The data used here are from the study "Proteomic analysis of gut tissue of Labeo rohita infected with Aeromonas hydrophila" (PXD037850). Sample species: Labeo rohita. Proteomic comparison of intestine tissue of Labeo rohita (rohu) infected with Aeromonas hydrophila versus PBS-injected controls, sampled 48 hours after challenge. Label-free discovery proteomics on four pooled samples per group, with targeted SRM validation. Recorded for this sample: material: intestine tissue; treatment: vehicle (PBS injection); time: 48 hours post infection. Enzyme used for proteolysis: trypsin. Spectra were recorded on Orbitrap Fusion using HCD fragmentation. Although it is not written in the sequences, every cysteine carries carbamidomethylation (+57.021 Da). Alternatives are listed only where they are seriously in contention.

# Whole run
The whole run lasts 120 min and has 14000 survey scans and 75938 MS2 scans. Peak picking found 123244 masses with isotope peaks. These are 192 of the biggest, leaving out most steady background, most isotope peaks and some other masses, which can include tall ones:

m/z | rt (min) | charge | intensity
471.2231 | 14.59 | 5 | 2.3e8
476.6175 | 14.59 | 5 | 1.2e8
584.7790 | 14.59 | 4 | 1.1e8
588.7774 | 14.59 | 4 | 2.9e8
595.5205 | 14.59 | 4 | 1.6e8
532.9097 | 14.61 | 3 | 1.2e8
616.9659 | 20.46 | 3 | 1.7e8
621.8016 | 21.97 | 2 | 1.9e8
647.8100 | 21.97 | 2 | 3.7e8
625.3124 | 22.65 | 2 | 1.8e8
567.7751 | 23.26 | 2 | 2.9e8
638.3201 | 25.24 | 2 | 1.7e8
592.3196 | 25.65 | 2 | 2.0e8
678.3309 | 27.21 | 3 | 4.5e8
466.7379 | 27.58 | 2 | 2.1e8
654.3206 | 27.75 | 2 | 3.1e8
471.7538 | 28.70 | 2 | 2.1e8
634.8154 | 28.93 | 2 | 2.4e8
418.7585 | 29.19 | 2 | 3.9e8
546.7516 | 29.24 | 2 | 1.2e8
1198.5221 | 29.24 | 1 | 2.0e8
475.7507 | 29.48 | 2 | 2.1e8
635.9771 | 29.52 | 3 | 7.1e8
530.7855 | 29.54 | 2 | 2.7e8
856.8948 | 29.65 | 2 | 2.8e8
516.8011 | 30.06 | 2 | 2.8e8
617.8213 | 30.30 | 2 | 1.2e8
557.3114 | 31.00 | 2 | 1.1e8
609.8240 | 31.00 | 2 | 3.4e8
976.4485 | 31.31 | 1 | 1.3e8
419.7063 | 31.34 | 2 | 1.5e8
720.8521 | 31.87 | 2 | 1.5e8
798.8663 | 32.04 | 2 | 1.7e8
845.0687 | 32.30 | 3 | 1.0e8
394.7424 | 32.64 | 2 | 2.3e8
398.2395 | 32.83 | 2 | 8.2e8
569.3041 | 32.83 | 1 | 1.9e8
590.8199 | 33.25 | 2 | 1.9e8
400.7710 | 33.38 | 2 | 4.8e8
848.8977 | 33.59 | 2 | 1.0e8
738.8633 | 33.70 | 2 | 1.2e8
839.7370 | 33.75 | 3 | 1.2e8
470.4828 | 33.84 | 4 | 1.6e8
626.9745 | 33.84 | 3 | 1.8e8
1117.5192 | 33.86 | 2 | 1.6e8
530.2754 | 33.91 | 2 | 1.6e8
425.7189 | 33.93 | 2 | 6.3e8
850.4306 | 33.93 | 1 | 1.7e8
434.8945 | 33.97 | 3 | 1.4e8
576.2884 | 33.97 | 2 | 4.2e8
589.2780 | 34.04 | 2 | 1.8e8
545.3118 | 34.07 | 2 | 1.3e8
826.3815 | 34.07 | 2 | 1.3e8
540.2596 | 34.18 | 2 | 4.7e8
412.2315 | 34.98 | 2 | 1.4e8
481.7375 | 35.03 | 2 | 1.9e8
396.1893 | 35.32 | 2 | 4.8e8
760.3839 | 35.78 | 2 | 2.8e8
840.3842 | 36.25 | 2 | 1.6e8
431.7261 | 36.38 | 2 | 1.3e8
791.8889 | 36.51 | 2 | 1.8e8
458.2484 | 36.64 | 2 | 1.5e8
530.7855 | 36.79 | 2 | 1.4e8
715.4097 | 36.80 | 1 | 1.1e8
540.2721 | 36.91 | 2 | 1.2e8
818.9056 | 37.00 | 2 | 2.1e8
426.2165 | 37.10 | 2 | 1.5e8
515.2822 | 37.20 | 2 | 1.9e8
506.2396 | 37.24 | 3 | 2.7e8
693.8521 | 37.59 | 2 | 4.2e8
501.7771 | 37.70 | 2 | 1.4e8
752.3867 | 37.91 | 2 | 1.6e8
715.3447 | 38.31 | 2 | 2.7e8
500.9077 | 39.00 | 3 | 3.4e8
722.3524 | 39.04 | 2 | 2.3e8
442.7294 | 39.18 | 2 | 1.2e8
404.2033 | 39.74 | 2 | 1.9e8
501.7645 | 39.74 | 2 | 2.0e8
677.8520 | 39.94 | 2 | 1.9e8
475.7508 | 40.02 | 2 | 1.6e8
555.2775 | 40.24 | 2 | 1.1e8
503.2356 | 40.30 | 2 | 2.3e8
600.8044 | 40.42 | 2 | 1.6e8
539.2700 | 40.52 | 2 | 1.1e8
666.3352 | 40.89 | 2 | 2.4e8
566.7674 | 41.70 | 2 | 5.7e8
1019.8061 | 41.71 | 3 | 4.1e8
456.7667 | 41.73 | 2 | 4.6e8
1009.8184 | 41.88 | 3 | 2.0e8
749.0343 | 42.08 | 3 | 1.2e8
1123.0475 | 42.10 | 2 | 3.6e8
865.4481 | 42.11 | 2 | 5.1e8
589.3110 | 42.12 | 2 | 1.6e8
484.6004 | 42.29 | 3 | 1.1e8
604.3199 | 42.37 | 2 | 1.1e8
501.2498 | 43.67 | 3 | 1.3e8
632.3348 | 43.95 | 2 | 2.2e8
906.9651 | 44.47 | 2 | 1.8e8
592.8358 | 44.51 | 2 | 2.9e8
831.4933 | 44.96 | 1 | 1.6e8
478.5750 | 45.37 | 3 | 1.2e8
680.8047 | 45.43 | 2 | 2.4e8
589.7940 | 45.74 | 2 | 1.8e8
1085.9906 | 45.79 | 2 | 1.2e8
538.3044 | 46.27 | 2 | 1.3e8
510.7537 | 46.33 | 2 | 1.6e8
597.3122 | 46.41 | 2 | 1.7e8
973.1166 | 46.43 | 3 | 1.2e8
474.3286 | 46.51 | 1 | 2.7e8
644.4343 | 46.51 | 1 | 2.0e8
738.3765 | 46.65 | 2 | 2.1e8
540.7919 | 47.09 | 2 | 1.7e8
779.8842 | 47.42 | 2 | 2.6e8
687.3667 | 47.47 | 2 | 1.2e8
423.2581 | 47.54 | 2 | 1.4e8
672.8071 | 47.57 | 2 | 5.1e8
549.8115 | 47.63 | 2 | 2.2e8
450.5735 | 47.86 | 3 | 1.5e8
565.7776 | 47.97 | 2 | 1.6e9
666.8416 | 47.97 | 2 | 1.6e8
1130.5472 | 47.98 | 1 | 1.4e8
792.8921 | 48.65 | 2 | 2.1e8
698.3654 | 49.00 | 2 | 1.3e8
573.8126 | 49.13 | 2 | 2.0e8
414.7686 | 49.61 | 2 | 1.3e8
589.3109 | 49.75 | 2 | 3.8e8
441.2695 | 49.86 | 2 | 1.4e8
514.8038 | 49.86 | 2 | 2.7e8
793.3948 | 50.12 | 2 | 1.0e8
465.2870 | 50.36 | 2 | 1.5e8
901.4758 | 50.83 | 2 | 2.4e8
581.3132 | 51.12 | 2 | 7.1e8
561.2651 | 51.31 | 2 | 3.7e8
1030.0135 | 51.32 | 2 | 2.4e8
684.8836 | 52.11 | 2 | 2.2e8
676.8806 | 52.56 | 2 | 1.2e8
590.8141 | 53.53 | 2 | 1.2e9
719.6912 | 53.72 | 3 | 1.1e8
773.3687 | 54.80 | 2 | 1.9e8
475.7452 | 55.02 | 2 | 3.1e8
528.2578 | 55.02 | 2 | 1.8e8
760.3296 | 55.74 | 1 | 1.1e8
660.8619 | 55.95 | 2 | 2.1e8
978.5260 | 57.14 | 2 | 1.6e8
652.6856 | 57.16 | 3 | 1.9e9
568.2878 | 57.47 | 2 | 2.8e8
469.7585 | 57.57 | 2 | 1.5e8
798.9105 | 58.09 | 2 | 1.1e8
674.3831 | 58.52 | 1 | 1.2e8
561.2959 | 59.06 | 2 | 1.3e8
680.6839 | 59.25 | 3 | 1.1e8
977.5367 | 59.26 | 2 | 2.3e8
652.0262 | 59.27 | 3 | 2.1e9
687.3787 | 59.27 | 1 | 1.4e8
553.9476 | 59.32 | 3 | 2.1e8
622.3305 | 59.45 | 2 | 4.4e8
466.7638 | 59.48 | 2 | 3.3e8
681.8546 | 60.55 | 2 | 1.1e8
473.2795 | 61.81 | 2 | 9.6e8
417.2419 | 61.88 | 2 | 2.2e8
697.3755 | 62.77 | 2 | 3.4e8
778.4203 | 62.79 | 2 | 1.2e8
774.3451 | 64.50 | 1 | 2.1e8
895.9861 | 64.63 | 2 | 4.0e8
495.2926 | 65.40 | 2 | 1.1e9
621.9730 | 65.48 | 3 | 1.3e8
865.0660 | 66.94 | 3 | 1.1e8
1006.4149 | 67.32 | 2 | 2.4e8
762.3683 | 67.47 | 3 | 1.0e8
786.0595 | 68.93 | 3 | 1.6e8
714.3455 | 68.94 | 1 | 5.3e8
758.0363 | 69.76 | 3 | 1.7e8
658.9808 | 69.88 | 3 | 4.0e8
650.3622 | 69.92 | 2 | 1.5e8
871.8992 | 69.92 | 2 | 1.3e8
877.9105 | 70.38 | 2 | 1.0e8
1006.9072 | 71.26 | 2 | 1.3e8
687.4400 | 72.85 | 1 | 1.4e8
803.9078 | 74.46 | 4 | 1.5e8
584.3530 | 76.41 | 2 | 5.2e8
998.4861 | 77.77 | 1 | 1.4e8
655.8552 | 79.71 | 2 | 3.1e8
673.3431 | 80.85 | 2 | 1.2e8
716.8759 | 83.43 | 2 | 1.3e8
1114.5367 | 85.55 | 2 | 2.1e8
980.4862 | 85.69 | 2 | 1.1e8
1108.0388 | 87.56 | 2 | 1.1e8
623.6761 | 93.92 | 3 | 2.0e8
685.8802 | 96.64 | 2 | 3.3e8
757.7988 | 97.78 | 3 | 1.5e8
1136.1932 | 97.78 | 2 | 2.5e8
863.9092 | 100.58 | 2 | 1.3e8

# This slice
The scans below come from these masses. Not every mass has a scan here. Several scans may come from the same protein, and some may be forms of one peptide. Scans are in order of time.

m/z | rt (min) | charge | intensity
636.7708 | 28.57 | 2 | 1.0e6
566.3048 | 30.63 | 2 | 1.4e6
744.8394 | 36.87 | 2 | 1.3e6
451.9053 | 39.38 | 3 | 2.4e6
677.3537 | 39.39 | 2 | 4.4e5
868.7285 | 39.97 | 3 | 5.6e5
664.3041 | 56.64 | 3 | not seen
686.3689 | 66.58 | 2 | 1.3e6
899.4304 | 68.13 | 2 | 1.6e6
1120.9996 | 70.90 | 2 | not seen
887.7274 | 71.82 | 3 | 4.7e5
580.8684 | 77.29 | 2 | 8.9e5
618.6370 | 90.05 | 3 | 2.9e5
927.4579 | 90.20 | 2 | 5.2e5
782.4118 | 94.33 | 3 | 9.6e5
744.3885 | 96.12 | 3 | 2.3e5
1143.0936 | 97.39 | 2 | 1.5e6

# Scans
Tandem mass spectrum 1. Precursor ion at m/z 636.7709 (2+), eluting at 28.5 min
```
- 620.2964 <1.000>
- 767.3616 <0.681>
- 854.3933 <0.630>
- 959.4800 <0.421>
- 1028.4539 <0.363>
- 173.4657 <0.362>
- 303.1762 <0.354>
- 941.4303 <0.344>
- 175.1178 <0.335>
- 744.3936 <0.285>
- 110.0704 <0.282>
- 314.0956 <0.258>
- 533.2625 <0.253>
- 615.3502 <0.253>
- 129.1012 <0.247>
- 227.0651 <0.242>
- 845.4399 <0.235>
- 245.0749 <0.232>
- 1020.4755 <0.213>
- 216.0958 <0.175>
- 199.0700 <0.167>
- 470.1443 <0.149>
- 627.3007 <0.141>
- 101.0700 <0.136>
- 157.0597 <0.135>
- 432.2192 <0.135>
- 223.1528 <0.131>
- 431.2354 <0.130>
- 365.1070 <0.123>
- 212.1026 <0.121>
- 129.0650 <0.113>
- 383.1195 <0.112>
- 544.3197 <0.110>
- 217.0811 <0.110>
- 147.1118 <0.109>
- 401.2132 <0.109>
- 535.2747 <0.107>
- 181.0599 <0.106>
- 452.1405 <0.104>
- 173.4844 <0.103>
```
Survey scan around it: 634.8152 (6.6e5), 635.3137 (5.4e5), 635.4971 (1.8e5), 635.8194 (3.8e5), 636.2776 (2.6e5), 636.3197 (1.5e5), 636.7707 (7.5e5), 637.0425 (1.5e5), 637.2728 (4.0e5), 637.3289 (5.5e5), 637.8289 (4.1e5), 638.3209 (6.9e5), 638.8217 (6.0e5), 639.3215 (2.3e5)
Candidates, best first:
1. EDSSSFSTEQR | secure
From: Complement C3-like protein (ROHU_003907, A0A498NSD4)
Fragment assignments: {"y_1 +R": 175.1178, "y_2 +Q": 303.1762, "y_3 +E": 432.2192, "y_4 +T": 533.2625, "y_5 +S": 620.2964, "y_6 +F": 767.3616, "y_7 +S": 854.3933, "y_8 +S": 941.4303, "y_9 +S": 1028.4539, "b_2 +ED": 245.0749, "b_2-H2O": 227.0651, "b_3-H2O": 314.0956, "a_2": 217.0811, "Q immonium": 101.0700}

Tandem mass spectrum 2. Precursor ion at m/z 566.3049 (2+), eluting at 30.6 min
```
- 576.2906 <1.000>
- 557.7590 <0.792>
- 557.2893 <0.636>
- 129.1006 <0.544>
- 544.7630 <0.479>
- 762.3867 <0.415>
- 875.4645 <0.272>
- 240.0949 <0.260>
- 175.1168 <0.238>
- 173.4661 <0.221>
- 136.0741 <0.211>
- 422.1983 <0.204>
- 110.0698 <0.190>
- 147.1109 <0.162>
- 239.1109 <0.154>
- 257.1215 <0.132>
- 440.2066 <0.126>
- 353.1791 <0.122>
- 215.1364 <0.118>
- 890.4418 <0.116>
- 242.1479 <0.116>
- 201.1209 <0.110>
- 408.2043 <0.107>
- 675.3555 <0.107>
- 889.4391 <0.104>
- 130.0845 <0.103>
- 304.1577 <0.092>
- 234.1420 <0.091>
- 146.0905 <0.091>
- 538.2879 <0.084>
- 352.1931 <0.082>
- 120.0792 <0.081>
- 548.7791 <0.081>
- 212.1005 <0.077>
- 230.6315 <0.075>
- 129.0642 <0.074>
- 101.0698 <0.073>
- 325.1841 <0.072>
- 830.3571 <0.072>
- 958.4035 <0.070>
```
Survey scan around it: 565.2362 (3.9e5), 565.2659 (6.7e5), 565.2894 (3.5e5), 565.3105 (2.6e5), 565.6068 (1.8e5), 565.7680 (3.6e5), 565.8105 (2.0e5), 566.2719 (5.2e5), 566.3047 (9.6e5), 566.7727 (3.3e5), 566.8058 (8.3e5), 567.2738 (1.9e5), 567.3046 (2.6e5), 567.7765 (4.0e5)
Candidates, best first:
1. QQISVPASSSK | secure
From: Complement C3-like protein (ROHU_003907, A0A498NSD4)
Fragment assignments: {"y_1 +K": 147.1109, "y_2 +S": 234.1420, "y_4 +SS": 408.2043, "y_6 +PA": 576.2906, "y_7 +V": 675.3555, "y_8 +S": 762.3867, "y_9 +I": 875.4645, "b_2 +QQ": 257.1215, "y_1-H2O": 129.1006, "y_1-NH3": 130.0845, "b_2-H2O": 239.1109, "b_2-NH3": 240.0949, "b_3-H2O": 352.1931, "b_3-NH3": 353.1791, "b_4-NH3": 440.2066, "b_5-H2O": 538.2879, "a_1": 101.0698, "parent-H2O^2": 557.2893, "internal IS": 201.1209, "internal QI": 242.1479}

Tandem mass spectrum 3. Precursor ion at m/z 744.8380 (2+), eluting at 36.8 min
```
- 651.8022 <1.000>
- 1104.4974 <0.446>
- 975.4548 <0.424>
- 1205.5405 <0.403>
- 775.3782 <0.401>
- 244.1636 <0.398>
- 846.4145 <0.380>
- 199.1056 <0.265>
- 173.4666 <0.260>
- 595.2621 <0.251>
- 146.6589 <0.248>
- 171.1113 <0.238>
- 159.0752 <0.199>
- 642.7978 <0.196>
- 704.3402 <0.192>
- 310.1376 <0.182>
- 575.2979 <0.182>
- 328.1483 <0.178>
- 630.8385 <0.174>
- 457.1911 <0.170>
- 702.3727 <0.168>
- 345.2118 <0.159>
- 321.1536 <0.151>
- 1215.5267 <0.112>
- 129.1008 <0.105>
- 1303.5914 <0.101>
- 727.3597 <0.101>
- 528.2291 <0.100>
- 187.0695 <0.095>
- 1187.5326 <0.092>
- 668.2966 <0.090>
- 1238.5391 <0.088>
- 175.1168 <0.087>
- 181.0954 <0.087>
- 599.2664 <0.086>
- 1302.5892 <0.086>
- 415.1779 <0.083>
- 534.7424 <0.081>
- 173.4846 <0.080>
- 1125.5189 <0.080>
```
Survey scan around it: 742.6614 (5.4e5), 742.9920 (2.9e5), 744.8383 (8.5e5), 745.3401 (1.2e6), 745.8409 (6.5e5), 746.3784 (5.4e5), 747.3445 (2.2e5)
Candidates, best first:
1. DAPTEEAAETETPK | secure
From: Nucleolar protein 58 (H4Q32_011804, A0ABQ8MKC3)
Fragment assignments: {"y_2 +PK": 244.1636, "y_3 +T": 345.2118, "y_5 +TE": 575.2979, "y_6 +E": 704.3402, "y_7 +A": 775.3782, "y_8 +A": 846.4145, "y_9 +E": 975.4548, "y_10 +E": 1104.4974, "y_11 +T": 1205.5405, "y_12 +P": 1302.5892, "y_12^2": 651.8022, "b_2 +DA": 187.0695, "y_1-H2O": 129.1008, "y_11-H2O": 1187.5326, "y_12-H2O^2": 642.7978, "a_2": 159.0752, "internal PT-CO": 171.1113, "internal PT-H2O": 181.0954, "internal PT": 199.1056, "internal PTE-H2O": 310.1376, "internal PTE": 328.1483, "internal PTEE": 457.1911, "internal PTEEA": 528.2291, "internal PTEEAA": 599.2664, "y_12 13C": 1303.5914}

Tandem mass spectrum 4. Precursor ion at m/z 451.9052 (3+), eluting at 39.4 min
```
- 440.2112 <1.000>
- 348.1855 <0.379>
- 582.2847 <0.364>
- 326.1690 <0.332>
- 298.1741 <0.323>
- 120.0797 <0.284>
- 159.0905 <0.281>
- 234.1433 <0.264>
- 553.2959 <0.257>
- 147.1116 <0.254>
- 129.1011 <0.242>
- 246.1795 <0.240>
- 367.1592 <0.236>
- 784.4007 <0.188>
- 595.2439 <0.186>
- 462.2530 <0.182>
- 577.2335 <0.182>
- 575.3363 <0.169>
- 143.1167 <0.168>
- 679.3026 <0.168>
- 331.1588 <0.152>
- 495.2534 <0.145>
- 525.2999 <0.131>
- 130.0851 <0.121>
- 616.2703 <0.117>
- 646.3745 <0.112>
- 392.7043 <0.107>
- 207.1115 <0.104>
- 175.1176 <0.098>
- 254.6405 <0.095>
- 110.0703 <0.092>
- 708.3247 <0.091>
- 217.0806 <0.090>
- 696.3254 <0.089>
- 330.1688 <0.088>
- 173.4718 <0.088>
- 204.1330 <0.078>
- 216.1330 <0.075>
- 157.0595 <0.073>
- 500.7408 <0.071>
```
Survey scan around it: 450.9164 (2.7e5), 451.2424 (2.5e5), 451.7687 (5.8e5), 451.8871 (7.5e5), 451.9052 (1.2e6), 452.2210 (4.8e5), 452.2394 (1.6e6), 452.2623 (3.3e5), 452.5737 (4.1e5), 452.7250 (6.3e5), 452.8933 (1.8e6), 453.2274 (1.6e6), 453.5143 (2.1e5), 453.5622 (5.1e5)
Candidates, best first:
1. EAHEQLAITDVK | secure
From: Nucleolar protein 58 (H4Q32_011804, A0ABQ8MKC3)
Fragment assignments: {"y_1 +K": 147.1116, "y_2 +V": 246.1795, "y_4 +TD": 462.2530, "y_5 +I": 575.3363, "y_6 +A": 646.3745, "b_5": 595.2439, "b_6 +L": 708.3247, "y_1-H2O": 129.1011, "y_1-NH3": 130.0851, "b_5-H2O": 577.2335, "H immonium": 110.0703}

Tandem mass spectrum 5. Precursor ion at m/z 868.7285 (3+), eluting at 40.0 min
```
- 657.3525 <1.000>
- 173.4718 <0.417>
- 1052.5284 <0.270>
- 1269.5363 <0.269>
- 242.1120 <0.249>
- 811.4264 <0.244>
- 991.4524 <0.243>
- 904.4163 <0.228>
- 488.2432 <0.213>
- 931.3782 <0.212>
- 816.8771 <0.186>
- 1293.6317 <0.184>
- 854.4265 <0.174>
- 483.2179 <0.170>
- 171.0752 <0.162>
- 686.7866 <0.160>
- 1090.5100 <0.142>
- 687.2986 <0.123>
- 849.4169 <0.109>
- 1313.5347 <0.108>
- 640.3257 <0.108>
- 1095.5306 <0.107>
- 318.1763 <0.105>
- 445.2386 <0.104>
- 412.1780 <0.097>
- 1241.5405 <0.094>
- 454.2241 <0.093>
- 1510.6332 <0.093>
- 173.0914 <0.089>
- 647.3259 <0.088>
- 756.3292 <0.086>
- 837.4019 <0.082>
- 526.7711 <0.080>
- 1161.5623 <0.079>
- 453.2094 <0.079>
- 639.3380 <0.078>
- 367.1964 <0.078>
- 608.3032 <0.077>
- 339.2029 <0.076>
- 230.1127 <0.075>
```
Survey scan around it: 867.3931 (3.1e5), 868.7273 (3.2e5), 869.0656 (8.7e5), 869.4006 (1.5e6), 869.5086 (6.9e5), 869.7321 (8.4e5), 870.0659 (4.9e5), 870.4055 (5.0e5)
Candidates, best first:
1. AAEEEPKEETEEAAVSPAEETTEK | uncertain
From: Nucleolar protein 58 (H4Q32_011804, A0ABQ8MKC3), if the peptide is right
Fragment assignments: {"y_8": 904.4163, "y_9 +S": 991.4524, "y_10 +V": 1090.5100, "y_11 +A": 1161.5623, "b_12^2": 686.7866}

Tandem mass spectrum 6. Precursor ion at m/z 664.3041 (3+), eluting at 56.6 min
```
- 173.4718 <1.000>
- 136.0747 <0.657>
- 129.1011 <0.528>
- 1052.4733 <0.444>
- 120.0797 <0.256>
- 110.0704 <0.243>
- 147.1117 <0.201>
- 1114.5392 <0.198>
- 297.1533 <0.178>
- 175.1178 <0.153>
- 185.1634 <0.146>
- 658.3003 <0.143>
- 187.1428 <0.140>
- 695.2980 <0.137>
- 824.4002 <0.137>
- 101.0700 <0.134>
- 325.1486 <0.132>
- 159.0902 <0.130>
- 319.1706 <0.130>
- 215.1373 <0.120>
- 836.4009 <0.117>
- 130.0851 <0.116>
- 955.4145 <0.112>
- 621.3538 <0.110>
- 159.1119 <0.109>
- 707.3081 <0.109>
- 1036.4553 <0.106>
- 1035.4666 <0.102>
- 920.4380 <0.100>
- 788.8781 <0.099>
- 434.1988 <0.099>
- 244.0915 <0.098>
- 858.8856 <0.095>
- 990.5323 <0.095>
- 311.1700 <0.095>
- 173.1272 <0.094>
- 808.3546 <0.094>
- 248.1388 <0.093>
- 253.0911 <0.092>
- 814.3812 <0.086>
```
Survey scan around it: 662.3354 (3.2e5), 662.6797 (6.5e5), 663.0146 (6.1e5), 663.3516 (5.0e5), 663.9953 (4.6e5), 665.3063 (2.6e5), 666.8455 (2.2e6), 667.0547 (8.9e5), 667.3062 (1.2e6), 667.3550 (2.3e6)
Candidates, best first:
1. QFYEENKPFTCLDGSR | probable
From: Glucosidase 2 subunit beta (H4Q32_009829, A0ABQ8MT88)
Fragment assignments: {"y_1 +R": 175.1178, "y_3 +GS": 319.1706, "y_4 +D": 434.1988, "y_6 +CL": 707.3081, "y_7 +T": 808.3546, "y_8 +F": 955.4145, "y_9 +P": 1052.4733, "b_8": 1036.4553, "a_1": 101.0700, "a_2": 248.1388, "parent-H2O^3": 658.3003, "F immonium": 120.0797, "Y immonium": 136.0747}

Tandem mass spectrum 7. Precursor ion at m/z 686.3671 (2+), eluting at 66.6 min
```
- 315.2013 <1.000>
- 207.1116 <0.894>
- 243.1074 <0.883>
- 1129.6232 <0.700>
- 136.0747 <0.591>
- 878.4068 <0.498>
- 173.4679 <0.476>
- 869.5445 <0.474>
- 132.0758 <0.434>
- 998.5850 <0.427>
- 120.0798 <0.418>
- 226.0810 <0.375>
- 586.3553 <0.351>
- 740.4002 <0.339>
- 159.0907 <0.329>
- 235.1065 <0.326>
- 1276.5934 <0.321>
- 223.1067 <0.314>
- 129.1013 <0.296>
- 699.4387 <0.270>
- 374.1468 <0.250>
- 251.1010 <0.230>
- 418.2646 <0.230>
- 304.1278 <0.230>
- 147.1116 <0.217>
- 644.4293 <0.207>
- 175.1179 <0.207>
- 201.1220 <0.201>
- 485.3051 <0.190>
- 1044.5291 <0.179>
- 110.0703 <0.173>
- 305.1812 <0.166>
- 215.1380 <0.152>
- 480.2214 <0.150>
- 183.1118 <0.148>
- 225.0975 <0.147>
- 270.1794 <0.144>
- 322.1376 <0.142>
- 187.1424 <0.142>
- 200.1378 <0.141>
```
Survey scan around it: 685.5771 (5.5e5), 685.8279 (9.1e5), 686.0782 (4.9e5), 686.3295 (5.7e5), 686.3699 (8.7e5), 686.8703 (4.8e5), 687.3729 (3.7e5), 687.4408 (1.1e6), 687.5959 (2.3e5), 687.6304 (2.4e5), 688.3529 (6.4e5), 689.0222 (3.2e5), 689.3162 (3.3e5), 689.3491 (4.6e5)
Candidates, best first:
1. NQMEGLITGLPAK | secure
From: Nucleolar protein 58 (H4Q32_011804, A0ABQ8MKC3)
Fragment assignments: {"y_1 +K": 147.1116, "y_3 +PA": 315.2013, "y_5 +GL": 485.3051, "y_6 +T": 586.3553, "y_7 +I": 699.4387, "y_9 +GL": 869.5445, "y_10 +E": 998.5850, "y_11 +M": 1129.6232, "b_2 +NQ": 243.1074, "b_3 +M": 374.1468, "y_1-H2O": 129.1013, "y_2-H2O": 200.1378, "y_2-NH3": 201.1220, "b_2-H2O": 225.0975, "b_2-NH3": 226.0810, "internal IT-CO": 187.1424, "internal IT": 215.1380}

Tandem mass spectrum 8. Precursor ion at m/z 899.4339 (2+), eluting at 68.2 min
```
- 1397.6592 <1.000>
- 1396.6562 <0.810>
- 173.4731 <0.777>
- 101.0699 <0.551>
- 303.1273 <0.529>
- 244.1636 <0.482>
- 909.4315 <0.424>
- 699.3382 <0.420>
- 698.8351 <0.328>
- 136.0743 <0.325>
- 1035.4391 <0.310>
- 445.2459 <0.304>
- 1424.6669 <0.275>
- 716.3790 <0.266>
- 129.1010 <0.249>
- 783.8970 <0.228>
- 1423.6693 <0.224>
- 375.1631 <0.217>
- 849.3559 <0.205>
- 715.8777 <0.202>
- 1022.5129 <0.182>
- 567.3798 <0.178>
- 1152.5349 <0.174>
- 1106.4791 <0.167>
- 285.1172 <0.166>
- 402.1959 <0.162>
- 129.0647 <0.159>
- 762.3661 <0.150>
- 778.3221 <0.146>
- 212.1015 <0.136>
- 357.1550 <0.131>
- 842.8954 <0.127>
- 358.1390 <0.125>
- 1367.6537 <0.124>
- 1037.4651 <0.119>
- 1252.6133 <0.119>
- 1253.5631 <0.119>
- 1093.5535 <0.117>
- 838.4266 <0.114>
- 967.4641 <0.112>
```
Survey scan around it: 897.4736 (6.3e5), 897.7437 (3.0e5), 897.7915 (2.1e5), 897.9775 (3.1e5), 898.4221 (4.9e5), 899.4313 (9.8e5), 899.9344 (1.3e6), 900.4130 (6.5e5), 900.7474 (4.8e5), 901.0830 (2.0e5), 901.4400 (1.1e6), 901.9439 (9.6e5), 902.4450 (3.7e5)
Candidates, best first:
1. SSQVPFGQEFTVEASGK | probable
From: Complement C3-like protein (ROHU_003907, A0A498NSD4)
Fragment assignments: {"y_8": 838.4266, "y_9 +E": 967.4641, "y_11 +GQ": 1152.5349, "y_13 +PF": 1396.6562, "y_13^2": 698.8351, "b_3 +SSQ": 303.1273, "b_4 +V": 402.1959, "y_1-H2O": 129.1010, "b_3-H2O": 285.1172, "Q immonium": 101.0699, "y_13^2 13C": 699.3382, "y_13 13C": 1397.6592}

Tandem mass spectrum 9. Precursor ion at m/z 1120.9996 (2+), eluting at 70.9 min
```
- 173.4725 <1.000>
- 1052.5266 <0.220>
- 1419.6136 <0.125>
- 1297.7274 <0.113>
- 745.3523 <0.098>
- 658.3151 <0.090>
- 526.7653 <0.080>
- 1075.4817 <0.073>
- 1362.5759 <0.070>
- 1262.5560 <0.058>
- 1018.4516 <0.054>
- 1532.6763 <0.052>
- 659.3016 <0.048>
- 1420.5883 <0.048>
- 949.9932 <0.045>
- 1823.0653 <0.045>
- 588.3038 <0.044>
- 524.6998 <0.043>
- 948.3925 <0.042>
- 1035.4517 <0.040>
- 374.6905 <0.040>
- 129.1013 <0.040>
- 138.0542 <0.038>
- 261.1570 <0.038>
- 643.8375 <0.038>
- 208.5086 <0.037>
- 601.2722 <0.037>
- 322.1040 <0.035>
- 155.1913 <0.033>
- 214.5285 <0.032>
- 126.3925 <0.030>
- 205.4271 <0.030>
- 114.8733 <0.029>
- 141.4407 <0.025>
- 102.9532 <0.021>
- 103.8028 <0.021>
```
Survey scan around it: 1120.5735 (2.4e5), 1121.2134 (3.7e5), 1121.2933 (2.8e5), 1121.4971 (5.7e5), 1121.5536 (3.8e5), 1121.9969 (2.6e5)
Candidates, best first:
1. YGGSETNLGTWGSWSGPENNK | probable
From: Glucosidase 2 subunit beta (H4Q32_009829, A0ABQ8MT88)
Fragment assignments: {"y_2 +NK": 261.1570, "y_6": 658.3151, "y_7 +S": 745.3523, "y_9 +SW": 1018.4516, "y_10 +G": 1075.4817, "y_13 +GTW": 1419.6136, "y_1-H2O": 129.1013}

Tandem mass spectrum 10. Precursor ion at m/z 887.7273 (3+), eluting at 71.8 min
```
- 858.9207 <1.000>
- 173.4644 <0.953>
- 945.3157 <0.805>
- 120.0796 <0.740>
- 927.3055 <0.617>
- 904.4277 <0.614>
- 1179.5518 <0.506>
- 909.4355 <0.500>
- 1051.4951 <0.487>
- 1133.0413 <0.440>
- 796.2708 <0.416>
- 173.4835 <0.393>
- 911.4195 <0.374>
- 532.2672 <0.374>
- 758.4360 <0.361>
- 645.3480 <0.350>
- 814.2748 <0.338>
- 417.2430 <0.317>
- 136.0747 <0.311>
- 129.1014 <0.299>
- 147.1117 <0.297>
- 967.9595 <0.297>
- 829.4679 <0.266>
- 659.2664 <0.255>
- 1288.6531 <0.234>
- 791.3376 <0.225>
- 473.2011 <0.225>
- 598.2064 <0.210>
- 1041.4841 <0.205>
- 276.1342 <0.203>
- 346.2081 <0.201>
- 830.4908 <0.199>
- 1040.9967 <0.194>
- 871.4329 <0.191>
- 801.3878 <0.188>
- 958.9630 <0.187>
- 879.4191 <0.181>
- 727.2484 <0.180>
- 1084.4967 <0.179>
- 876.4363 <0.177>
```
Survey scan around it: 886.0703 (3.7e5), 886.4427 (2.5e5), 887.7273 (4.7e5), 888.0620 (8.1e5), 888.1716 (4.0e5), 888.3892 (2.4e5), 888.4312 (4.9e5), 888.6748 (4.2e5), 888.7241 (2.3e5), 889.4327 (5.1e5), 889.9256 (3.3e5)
Candidates, best first:
1. SHEDEESMPPYDADTQALIDAAQK | probable
From: Glucosidase 2 subunit beta (H4Q32_009829, A0ABQ8MT88)
Fragment assignments: {"y_1 +K": 147.1117, "y_3 +AQ": 346.2081, "y_4 +A": 417.2430, "y_5 +D": 532.2672, "y_6 +I": 645.3480, "y_7 +L": 758.4360, "y_8 +A": 829.4679, "y_16^2": 858.9207, "y_18^2 +SM": 967.9595, "b_5": 598.2064, "b_6 +E": 727.2484, "b_7 +S": 814.2748, "b_8 +M": 945.3157, "y_1-H2O": 129.1014, "y_15-H2O^2": 801.3878, "y_18-H2O^2": 958.9630, "b_7-H2O": 796.2708, "b_8-H2O": 927.3055, "internal PPYD": 473.2011, "internal PPYDAD": 659.2664, "Y immonium": 136.0747}

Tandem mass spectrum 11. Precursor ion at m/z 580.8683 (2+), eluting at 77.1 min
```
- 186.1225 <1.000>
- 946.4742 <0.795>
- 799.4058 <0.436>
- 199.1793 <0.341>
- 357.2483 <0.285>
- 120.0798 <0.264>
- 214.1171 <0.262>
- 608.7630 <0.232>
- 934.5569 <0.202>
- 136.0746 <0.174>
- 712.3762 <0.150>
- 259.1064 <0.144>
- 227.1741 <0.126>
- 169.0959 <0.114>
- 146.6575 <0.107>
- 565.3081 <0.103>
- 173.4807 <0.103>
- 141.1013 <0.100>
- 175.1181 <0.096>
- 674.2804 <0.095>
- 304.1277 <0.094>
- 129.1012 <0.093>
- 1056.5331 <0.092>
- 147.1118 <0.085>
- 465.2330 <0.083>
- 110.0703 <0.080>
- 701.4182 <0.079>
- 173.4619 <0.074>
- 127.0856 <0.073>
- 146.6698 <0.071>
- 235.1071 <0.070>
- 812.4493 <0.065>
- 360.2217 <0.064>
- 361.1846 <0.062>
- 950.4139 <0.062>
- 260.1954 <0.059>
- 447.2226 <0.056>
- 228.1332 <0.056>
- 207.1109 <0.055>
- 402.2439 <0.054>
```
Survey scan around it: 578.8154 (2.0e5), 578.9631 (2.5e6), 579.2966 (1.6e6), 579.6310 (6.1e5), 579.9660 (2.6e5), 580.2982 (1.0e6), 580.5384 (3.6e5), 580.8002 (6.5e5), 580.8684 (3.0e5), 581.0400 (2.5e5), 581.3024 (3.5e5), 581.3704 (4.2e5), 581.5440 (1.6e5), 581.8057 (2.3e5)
Candidates, best first:
1. LISYTIIPLK | probable
From: Complement C3-like protein (ROHU_003907, A0A498NSD4)
Fragment assignments: {"y_1 +K": 147.1118, "y_2 +L": 260.1954, "y_3 +P": 357.2483, "y_8": 934.5569, "b_2 +LI": 227.1741, "y_1-H2O": 129.1012, "a_2": 199.1793, "Y immonium": 136.0746}

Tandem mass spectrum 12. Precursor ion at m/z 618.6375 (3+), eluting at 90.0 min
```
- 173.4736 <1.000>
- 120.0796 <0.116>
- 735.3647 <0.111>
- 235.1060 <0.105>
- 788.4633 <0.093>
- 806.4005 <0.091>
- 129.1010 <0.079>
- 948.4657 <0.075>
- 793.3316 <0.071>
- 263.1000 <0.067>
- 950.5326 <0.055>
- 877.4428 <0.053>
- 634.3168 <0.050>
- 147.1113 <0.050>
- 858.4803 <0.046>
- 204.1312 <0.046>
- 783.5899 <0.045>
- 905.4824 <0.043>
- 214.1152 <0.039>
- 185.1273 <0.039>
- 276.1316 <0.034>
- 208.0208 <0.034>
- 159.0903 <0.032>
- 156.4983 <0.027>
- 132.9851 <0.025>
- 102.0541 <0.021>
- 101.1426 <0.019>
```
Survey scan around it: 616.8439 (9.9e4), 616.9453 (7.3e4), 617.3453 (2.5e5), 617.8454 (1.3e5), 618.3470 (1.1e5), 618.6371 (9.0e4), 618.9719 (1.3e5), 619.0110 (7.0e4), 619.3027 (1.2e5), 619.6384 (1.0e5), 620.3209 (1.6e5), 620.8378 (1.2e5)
Candidates, best first:
1. FQDTTEALAAATAMVEGK | secure
From: Nucleolar protein 58 (H4Q32_011804, A0ABQ8MKC3)
Fragment assignments: {"y_1 +K": 147.1113, "y_2 +G": 204.1312, "y_6": 634.3168, "y_7 +T": 735.3647, "y_8 +A": 806.4005, "y_9 +A": 877.4428, "y_10 +A": 948.4657, "b_2 +FQ": 276.1316, "b_7": 793.3316, "y_1-H2O": 129.1010, "internal AAA": 214.1152, "E immonium": 102.0541, "F immonium": 120.0796}

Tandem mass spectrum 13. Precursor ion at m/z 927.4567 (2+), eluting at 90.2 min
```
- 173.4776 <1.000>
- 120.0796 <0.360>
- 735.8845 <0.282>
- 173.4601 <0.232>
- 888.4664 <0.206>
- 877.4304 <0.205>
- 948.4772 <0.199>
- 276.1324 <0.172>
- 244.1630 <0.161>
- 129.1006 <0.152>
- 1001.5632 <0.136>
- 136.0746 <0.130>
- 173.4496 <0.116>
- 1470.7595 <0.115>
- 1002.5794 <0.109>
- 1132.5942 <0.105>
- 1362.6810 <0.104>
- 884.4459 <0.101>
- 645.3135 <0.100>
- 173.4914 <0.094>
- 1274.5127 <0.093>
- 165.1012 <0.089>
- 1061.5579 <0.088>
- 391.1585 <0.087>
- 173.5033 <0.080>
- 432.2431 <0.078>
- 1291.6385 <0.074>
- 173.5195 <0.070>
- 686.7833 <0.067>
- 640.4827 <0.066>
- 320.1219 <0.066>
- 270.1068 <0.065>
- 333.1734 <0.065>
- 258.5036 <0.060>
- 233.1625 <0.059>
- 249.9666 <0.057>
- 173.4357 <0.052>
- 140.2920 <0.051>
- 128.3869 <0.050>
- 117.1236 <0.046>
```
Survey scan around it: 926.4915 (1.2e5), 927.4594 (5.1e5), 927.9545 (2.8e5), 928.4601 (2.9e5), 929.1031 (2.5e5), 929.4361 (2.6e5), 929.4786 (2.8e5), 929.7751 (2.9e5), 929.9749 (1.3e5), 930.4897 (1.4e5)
Same neutral mass as scan 12, in a different charge state and at about the same time. Shared peaks include that scan's b_2, y_9 and y_10.
Candidates, best first:
1. FQDTTEALAAATAMVEGK | probable
From: Nucleolar protein 58 (H4Q32_011804, A0ABQ8MKC3)
Fragment assignments: {"y_3 +EGK": 333.1734, "y_4 +V": 432.2431, "y_9": 877.4304, "y_10 +A": 948.4772, "y_11 +L": 1061.5579, "y_12 +A": 1132.5942, "y_14 +TE": 1362.6810, "b_2 +FQ": 276.1324, "b_3 +D": 391.1585, "y_1-H2O": 129.1006, "F immonium": 120.0796}

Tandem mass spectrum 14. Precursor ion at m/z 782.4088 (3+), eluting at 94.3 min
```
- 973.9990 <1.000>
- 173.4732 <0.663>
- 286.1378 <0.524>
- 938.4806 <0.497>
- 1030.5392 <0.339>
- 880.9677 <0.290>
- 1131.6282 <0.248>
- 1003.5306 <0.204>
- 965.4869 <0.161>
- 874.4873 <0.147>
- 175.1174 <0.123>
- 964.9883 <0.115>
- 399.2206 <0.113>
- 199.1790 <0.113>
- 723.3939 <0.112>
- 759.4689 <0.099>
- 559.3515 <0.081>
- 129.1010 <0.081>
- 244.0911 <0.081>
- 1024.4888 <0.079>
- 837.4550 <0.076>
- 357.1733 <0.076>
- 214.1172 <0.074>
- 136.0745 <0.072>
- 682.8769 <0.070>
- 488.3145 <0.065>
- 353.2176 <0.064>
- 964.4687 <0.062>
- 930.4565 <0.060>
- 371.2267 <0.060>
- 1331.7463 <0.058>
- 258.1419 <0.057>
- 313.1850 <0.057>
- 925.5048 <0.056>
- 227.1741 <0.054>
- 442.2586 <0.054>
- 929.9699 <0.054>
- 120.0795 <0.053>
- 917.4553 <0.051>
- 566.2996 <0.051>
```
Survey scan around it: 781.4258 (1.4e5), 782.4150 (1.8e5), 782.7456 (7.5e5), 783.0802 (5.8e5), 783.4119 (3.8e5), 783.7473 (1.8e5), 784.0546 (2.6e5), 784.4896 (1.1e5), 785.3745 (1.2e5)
Candidates, best first:
1. GDLLADSIDNSIKEDSLASLIR | secure
From: Complement C3-like protein (ROHU_003907, A0A498NSD4)
Fragment assignments: {"y_1 +R": 175.1174, "y_4 +SLI": 488.3145, "y_5 +A": 559.3515, "y_7 +SL": 759.4689, "y_8 +D": 874.4873, "y_9 +E": 1003.5306, "y_10 +K": 1131.6282, "y_12 +SI": 1331.7463, "y_13^2 +N": 723.3939, "y_15^2 +ID": 837.4550, "y_16^2 +S": 880.9677, "y_17^2 +D": 938.4806, "y_18^2 +A": 973.9990, "y_19^2 +L": 1030.5392, "b_3 +GDL": 286.1378, "b_4 +L": 399.2206, "y_17-NH3^2": 929.9699, "y_18-H2O^2": 964.9883, "y_18-NH3^2": 965.4869, "a_3": 258.1419, "a_4": 371.2267, "internal LL-CO": 199.1790, "internal LL": 227.1741}

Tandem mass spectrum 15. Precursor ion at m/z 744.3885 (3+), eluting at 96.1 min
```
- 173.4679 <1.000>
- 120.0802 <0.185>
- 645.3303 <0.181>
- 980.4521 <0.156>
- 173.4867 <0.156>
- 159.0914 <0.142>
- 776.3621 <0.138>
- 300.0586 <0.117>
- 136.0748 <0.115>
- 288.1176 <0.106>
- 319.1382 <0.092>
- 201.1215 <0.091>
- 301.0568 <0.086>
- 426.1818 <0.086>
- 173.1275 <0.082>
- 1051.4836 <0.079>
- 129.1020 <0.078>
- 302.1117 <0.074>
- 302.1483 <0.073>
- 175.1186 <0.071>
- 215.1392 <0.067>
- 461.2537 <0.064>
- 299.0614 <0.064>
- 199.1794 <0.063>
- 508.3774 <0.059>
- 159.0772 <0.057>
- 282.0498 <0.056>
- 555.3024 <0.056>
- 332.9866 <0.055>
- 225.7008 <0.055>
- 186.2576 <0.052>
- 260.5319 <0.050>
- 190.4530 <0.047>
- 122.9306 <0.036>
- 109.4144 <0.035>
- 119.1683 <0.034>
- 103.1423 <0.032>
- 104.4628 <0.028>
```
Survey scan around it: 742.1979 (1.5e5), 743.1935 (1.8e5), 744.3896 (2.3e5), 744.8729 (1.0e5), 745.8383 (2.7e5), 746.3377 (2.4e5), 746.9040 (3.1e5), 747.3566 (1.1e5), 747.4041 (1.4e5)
Candidates, best first:
1. TGELPLQVTAVAAGFMGQDAVR | probable
From: Complement C3-like protein (ROHU_003907, A0A498NSD4)
Fragment assignments: {"y_1 +R": 175.1186, "y_6": 645.3303, "y_7 +M": 776.3621, "y_9 +GF": 980.4521, "y_10 +A": 1051.4836, "b_2 +TG": 159.0772, "b_3 +E": 288.1176, "F immonium": 120.0802}

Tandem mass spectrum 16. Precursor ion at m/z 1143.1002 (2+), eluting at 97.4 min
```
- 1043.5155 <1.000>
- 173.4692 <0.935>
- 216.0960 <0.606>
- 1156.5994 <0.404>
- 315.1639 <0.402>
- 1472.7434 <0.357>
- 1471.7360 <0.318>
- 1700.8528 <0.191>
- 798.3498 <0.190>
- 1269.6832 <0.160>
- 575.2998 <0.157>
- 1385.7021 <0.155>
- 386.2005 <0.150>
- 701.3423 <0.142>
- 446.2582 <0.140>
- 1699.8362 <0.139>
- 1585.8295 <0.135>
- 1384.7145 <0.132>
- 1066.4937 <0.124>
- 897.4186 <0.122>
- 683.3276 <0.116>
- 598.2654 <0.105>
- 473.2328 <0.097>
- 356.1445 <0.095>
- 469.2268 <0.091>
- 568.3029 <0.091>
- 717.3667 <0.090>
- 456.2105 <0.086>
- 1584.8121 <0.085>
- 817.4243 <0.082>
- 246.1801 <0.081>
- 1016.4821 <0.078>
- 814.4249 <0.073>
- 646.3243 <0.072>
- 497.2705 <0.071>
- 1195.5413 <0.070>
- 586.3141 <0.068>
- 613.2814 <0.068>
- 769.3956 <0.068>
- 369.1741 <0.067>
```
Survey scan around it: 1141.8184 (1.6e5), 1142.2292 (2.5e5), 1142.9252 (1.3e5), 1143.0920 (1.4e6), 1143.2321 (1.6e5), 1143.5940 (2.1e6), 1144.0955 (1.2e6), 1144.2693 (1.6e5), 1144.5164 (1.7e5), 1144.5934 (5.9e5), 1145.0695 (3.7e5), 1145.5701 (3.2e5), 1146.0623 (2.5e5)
Candidates, best first:
1. TNVASLDLSDILPEEIEAEVK | probable
From: Nucleolar protein 58 (H4Q32_011804, A0ABQ8MKC3)
Fragment assignments: {"y_2 +VK": 246.1801, "y_4 +AE": 446.2582, "y_5 +E": 575.2998, "y_7 +EI": 817.4243, "y_9 +PE": 1043.5155, "y_10 +L": 1156.5994, "y_11 +I": 1269.6832, "y_12 +D": 1384.7145, "y_13 +S": 1471.7360, "y_14 +L": 1584.8121, "y_15 +D": 1699.8362, "b_2 +TN": 216.0960, "b_3 +V": 315.1639, "b_4 +A": 386.2005, "b_5 +S": 473.2328, "b_6 +L": 586.3141, "b_7 +D": 701.3423, "b_8 +L": 814.4249, "b_10 +SD": 1016.4821, "b_4-NH3": 369.1741, "b_5-NH3": 456.2105, "b_6-H2O": 568.3029, "b_7-H2O": 683.3276, "internal PEE": 356.1445, "internal LPEE": 469.2268, "internal PEEIE": 598.2654, "y_13 13C": 1472.7434, "y_15 13C": 1700.8528}

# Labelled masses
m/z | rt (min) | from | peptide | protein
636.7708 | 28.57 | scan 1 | EDSSSFSTEQR | Complement C3-like protein (A0A498NSD4)
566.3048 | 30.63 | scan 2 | QQISVPASSSK | Complement C3-like protein (A0A498NSD4)
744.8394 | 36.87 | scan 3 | DAPTEEAAETETPK | Nucleolar protein 58 (A0ABQ8MKC3)
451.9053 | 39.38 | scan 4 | EAHEQLAITDVK | Nucleolar protein 58 (A0ABQ8MKC3)
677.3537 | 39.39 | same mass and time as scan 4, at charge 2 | EAHEQLAITDVK | Nucleolar protein 58 (A0ABQ8MKC3)
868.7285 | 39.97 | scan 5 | AAEEEPKEETEEAAVSPAEETTEK (uncertain) | Nucleolar protein 58 (A0ABQ8MKC3), if the peptide is right
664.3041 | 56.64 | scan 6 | QFYEENKPFTCLDGSR | Glucosidase 2 subunit beta (A0ABQ8MT88)
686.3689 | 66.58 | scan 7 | NQMEGLITGLPAK | Nucleolar protein 58 (A0ABQ8MKC3)
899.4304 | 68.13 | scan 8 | SSQVPFGQEFTVEASGK | Complement C3-like protein (A0A498NSD4)
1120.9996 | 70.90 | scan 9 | YGGSETNLGTWGSWSGPENNK | Glucosidase 2 subunit beta (A0ABQ8MT88)
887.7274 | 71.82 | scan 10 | SHEDEESMPPYDADTQALIDAAQK | Glucosidase 2 subunit beta (A0ABQ8MT88)
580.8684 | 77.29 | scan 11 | LISYTIIPLK | Complement C3-like protein (A0A498NSD4)
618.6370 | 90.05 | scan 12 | FQDTTEALAAATAMVEGK | Nucleolar protein 58 (A0ABQ8MKC3)
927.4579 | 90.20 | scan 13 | FQDTTEALAAATAMVEGK | Nucleolar protein 58 (A0ABQ8MKC3)
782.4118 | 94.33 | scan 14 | GDLLADSIDNSIKEDSLASLIR | Complement C3-like protein (A0A498NSD4)
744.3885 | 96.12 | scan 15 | TGELPLQVTAVAAGFMGQDAVR | Complement C3-like protein (A0A498NSD4)
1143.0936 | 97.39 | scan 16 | TNVASLDLSDILPEEIEAEVK | Nucleolar protein 58 (A0ABQ8MKC3)

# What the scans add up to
- Scans 1, 2, 8, 11, 14 and 15: 6 peptides of Complement C3-like protein (ROHU_003907, A0A498NSD4). These scans cover residues 20-41, 253-269, 434-444 and 1216-1258 of its 2823 residues.
- Scans 3, 4, 7, 12, 13 and 16: 5 peptides of Nucleolar protein 58 (H4Q32_011804, A0ABQ8MKC3). These scans cover residues 89-106, 122-133, 161-173, 255-275 and 498-511 of its 587 residues. Scan 5 may belong here too.
- Scans 6, 9 and 10: 3 peptides of Glucosidase 2 subunit beta (H4Q32_009829, A0ABQ8MT88). These scans cover residues 1140-1155, 1440-1463 and 1530-1550 of its 1619 residues.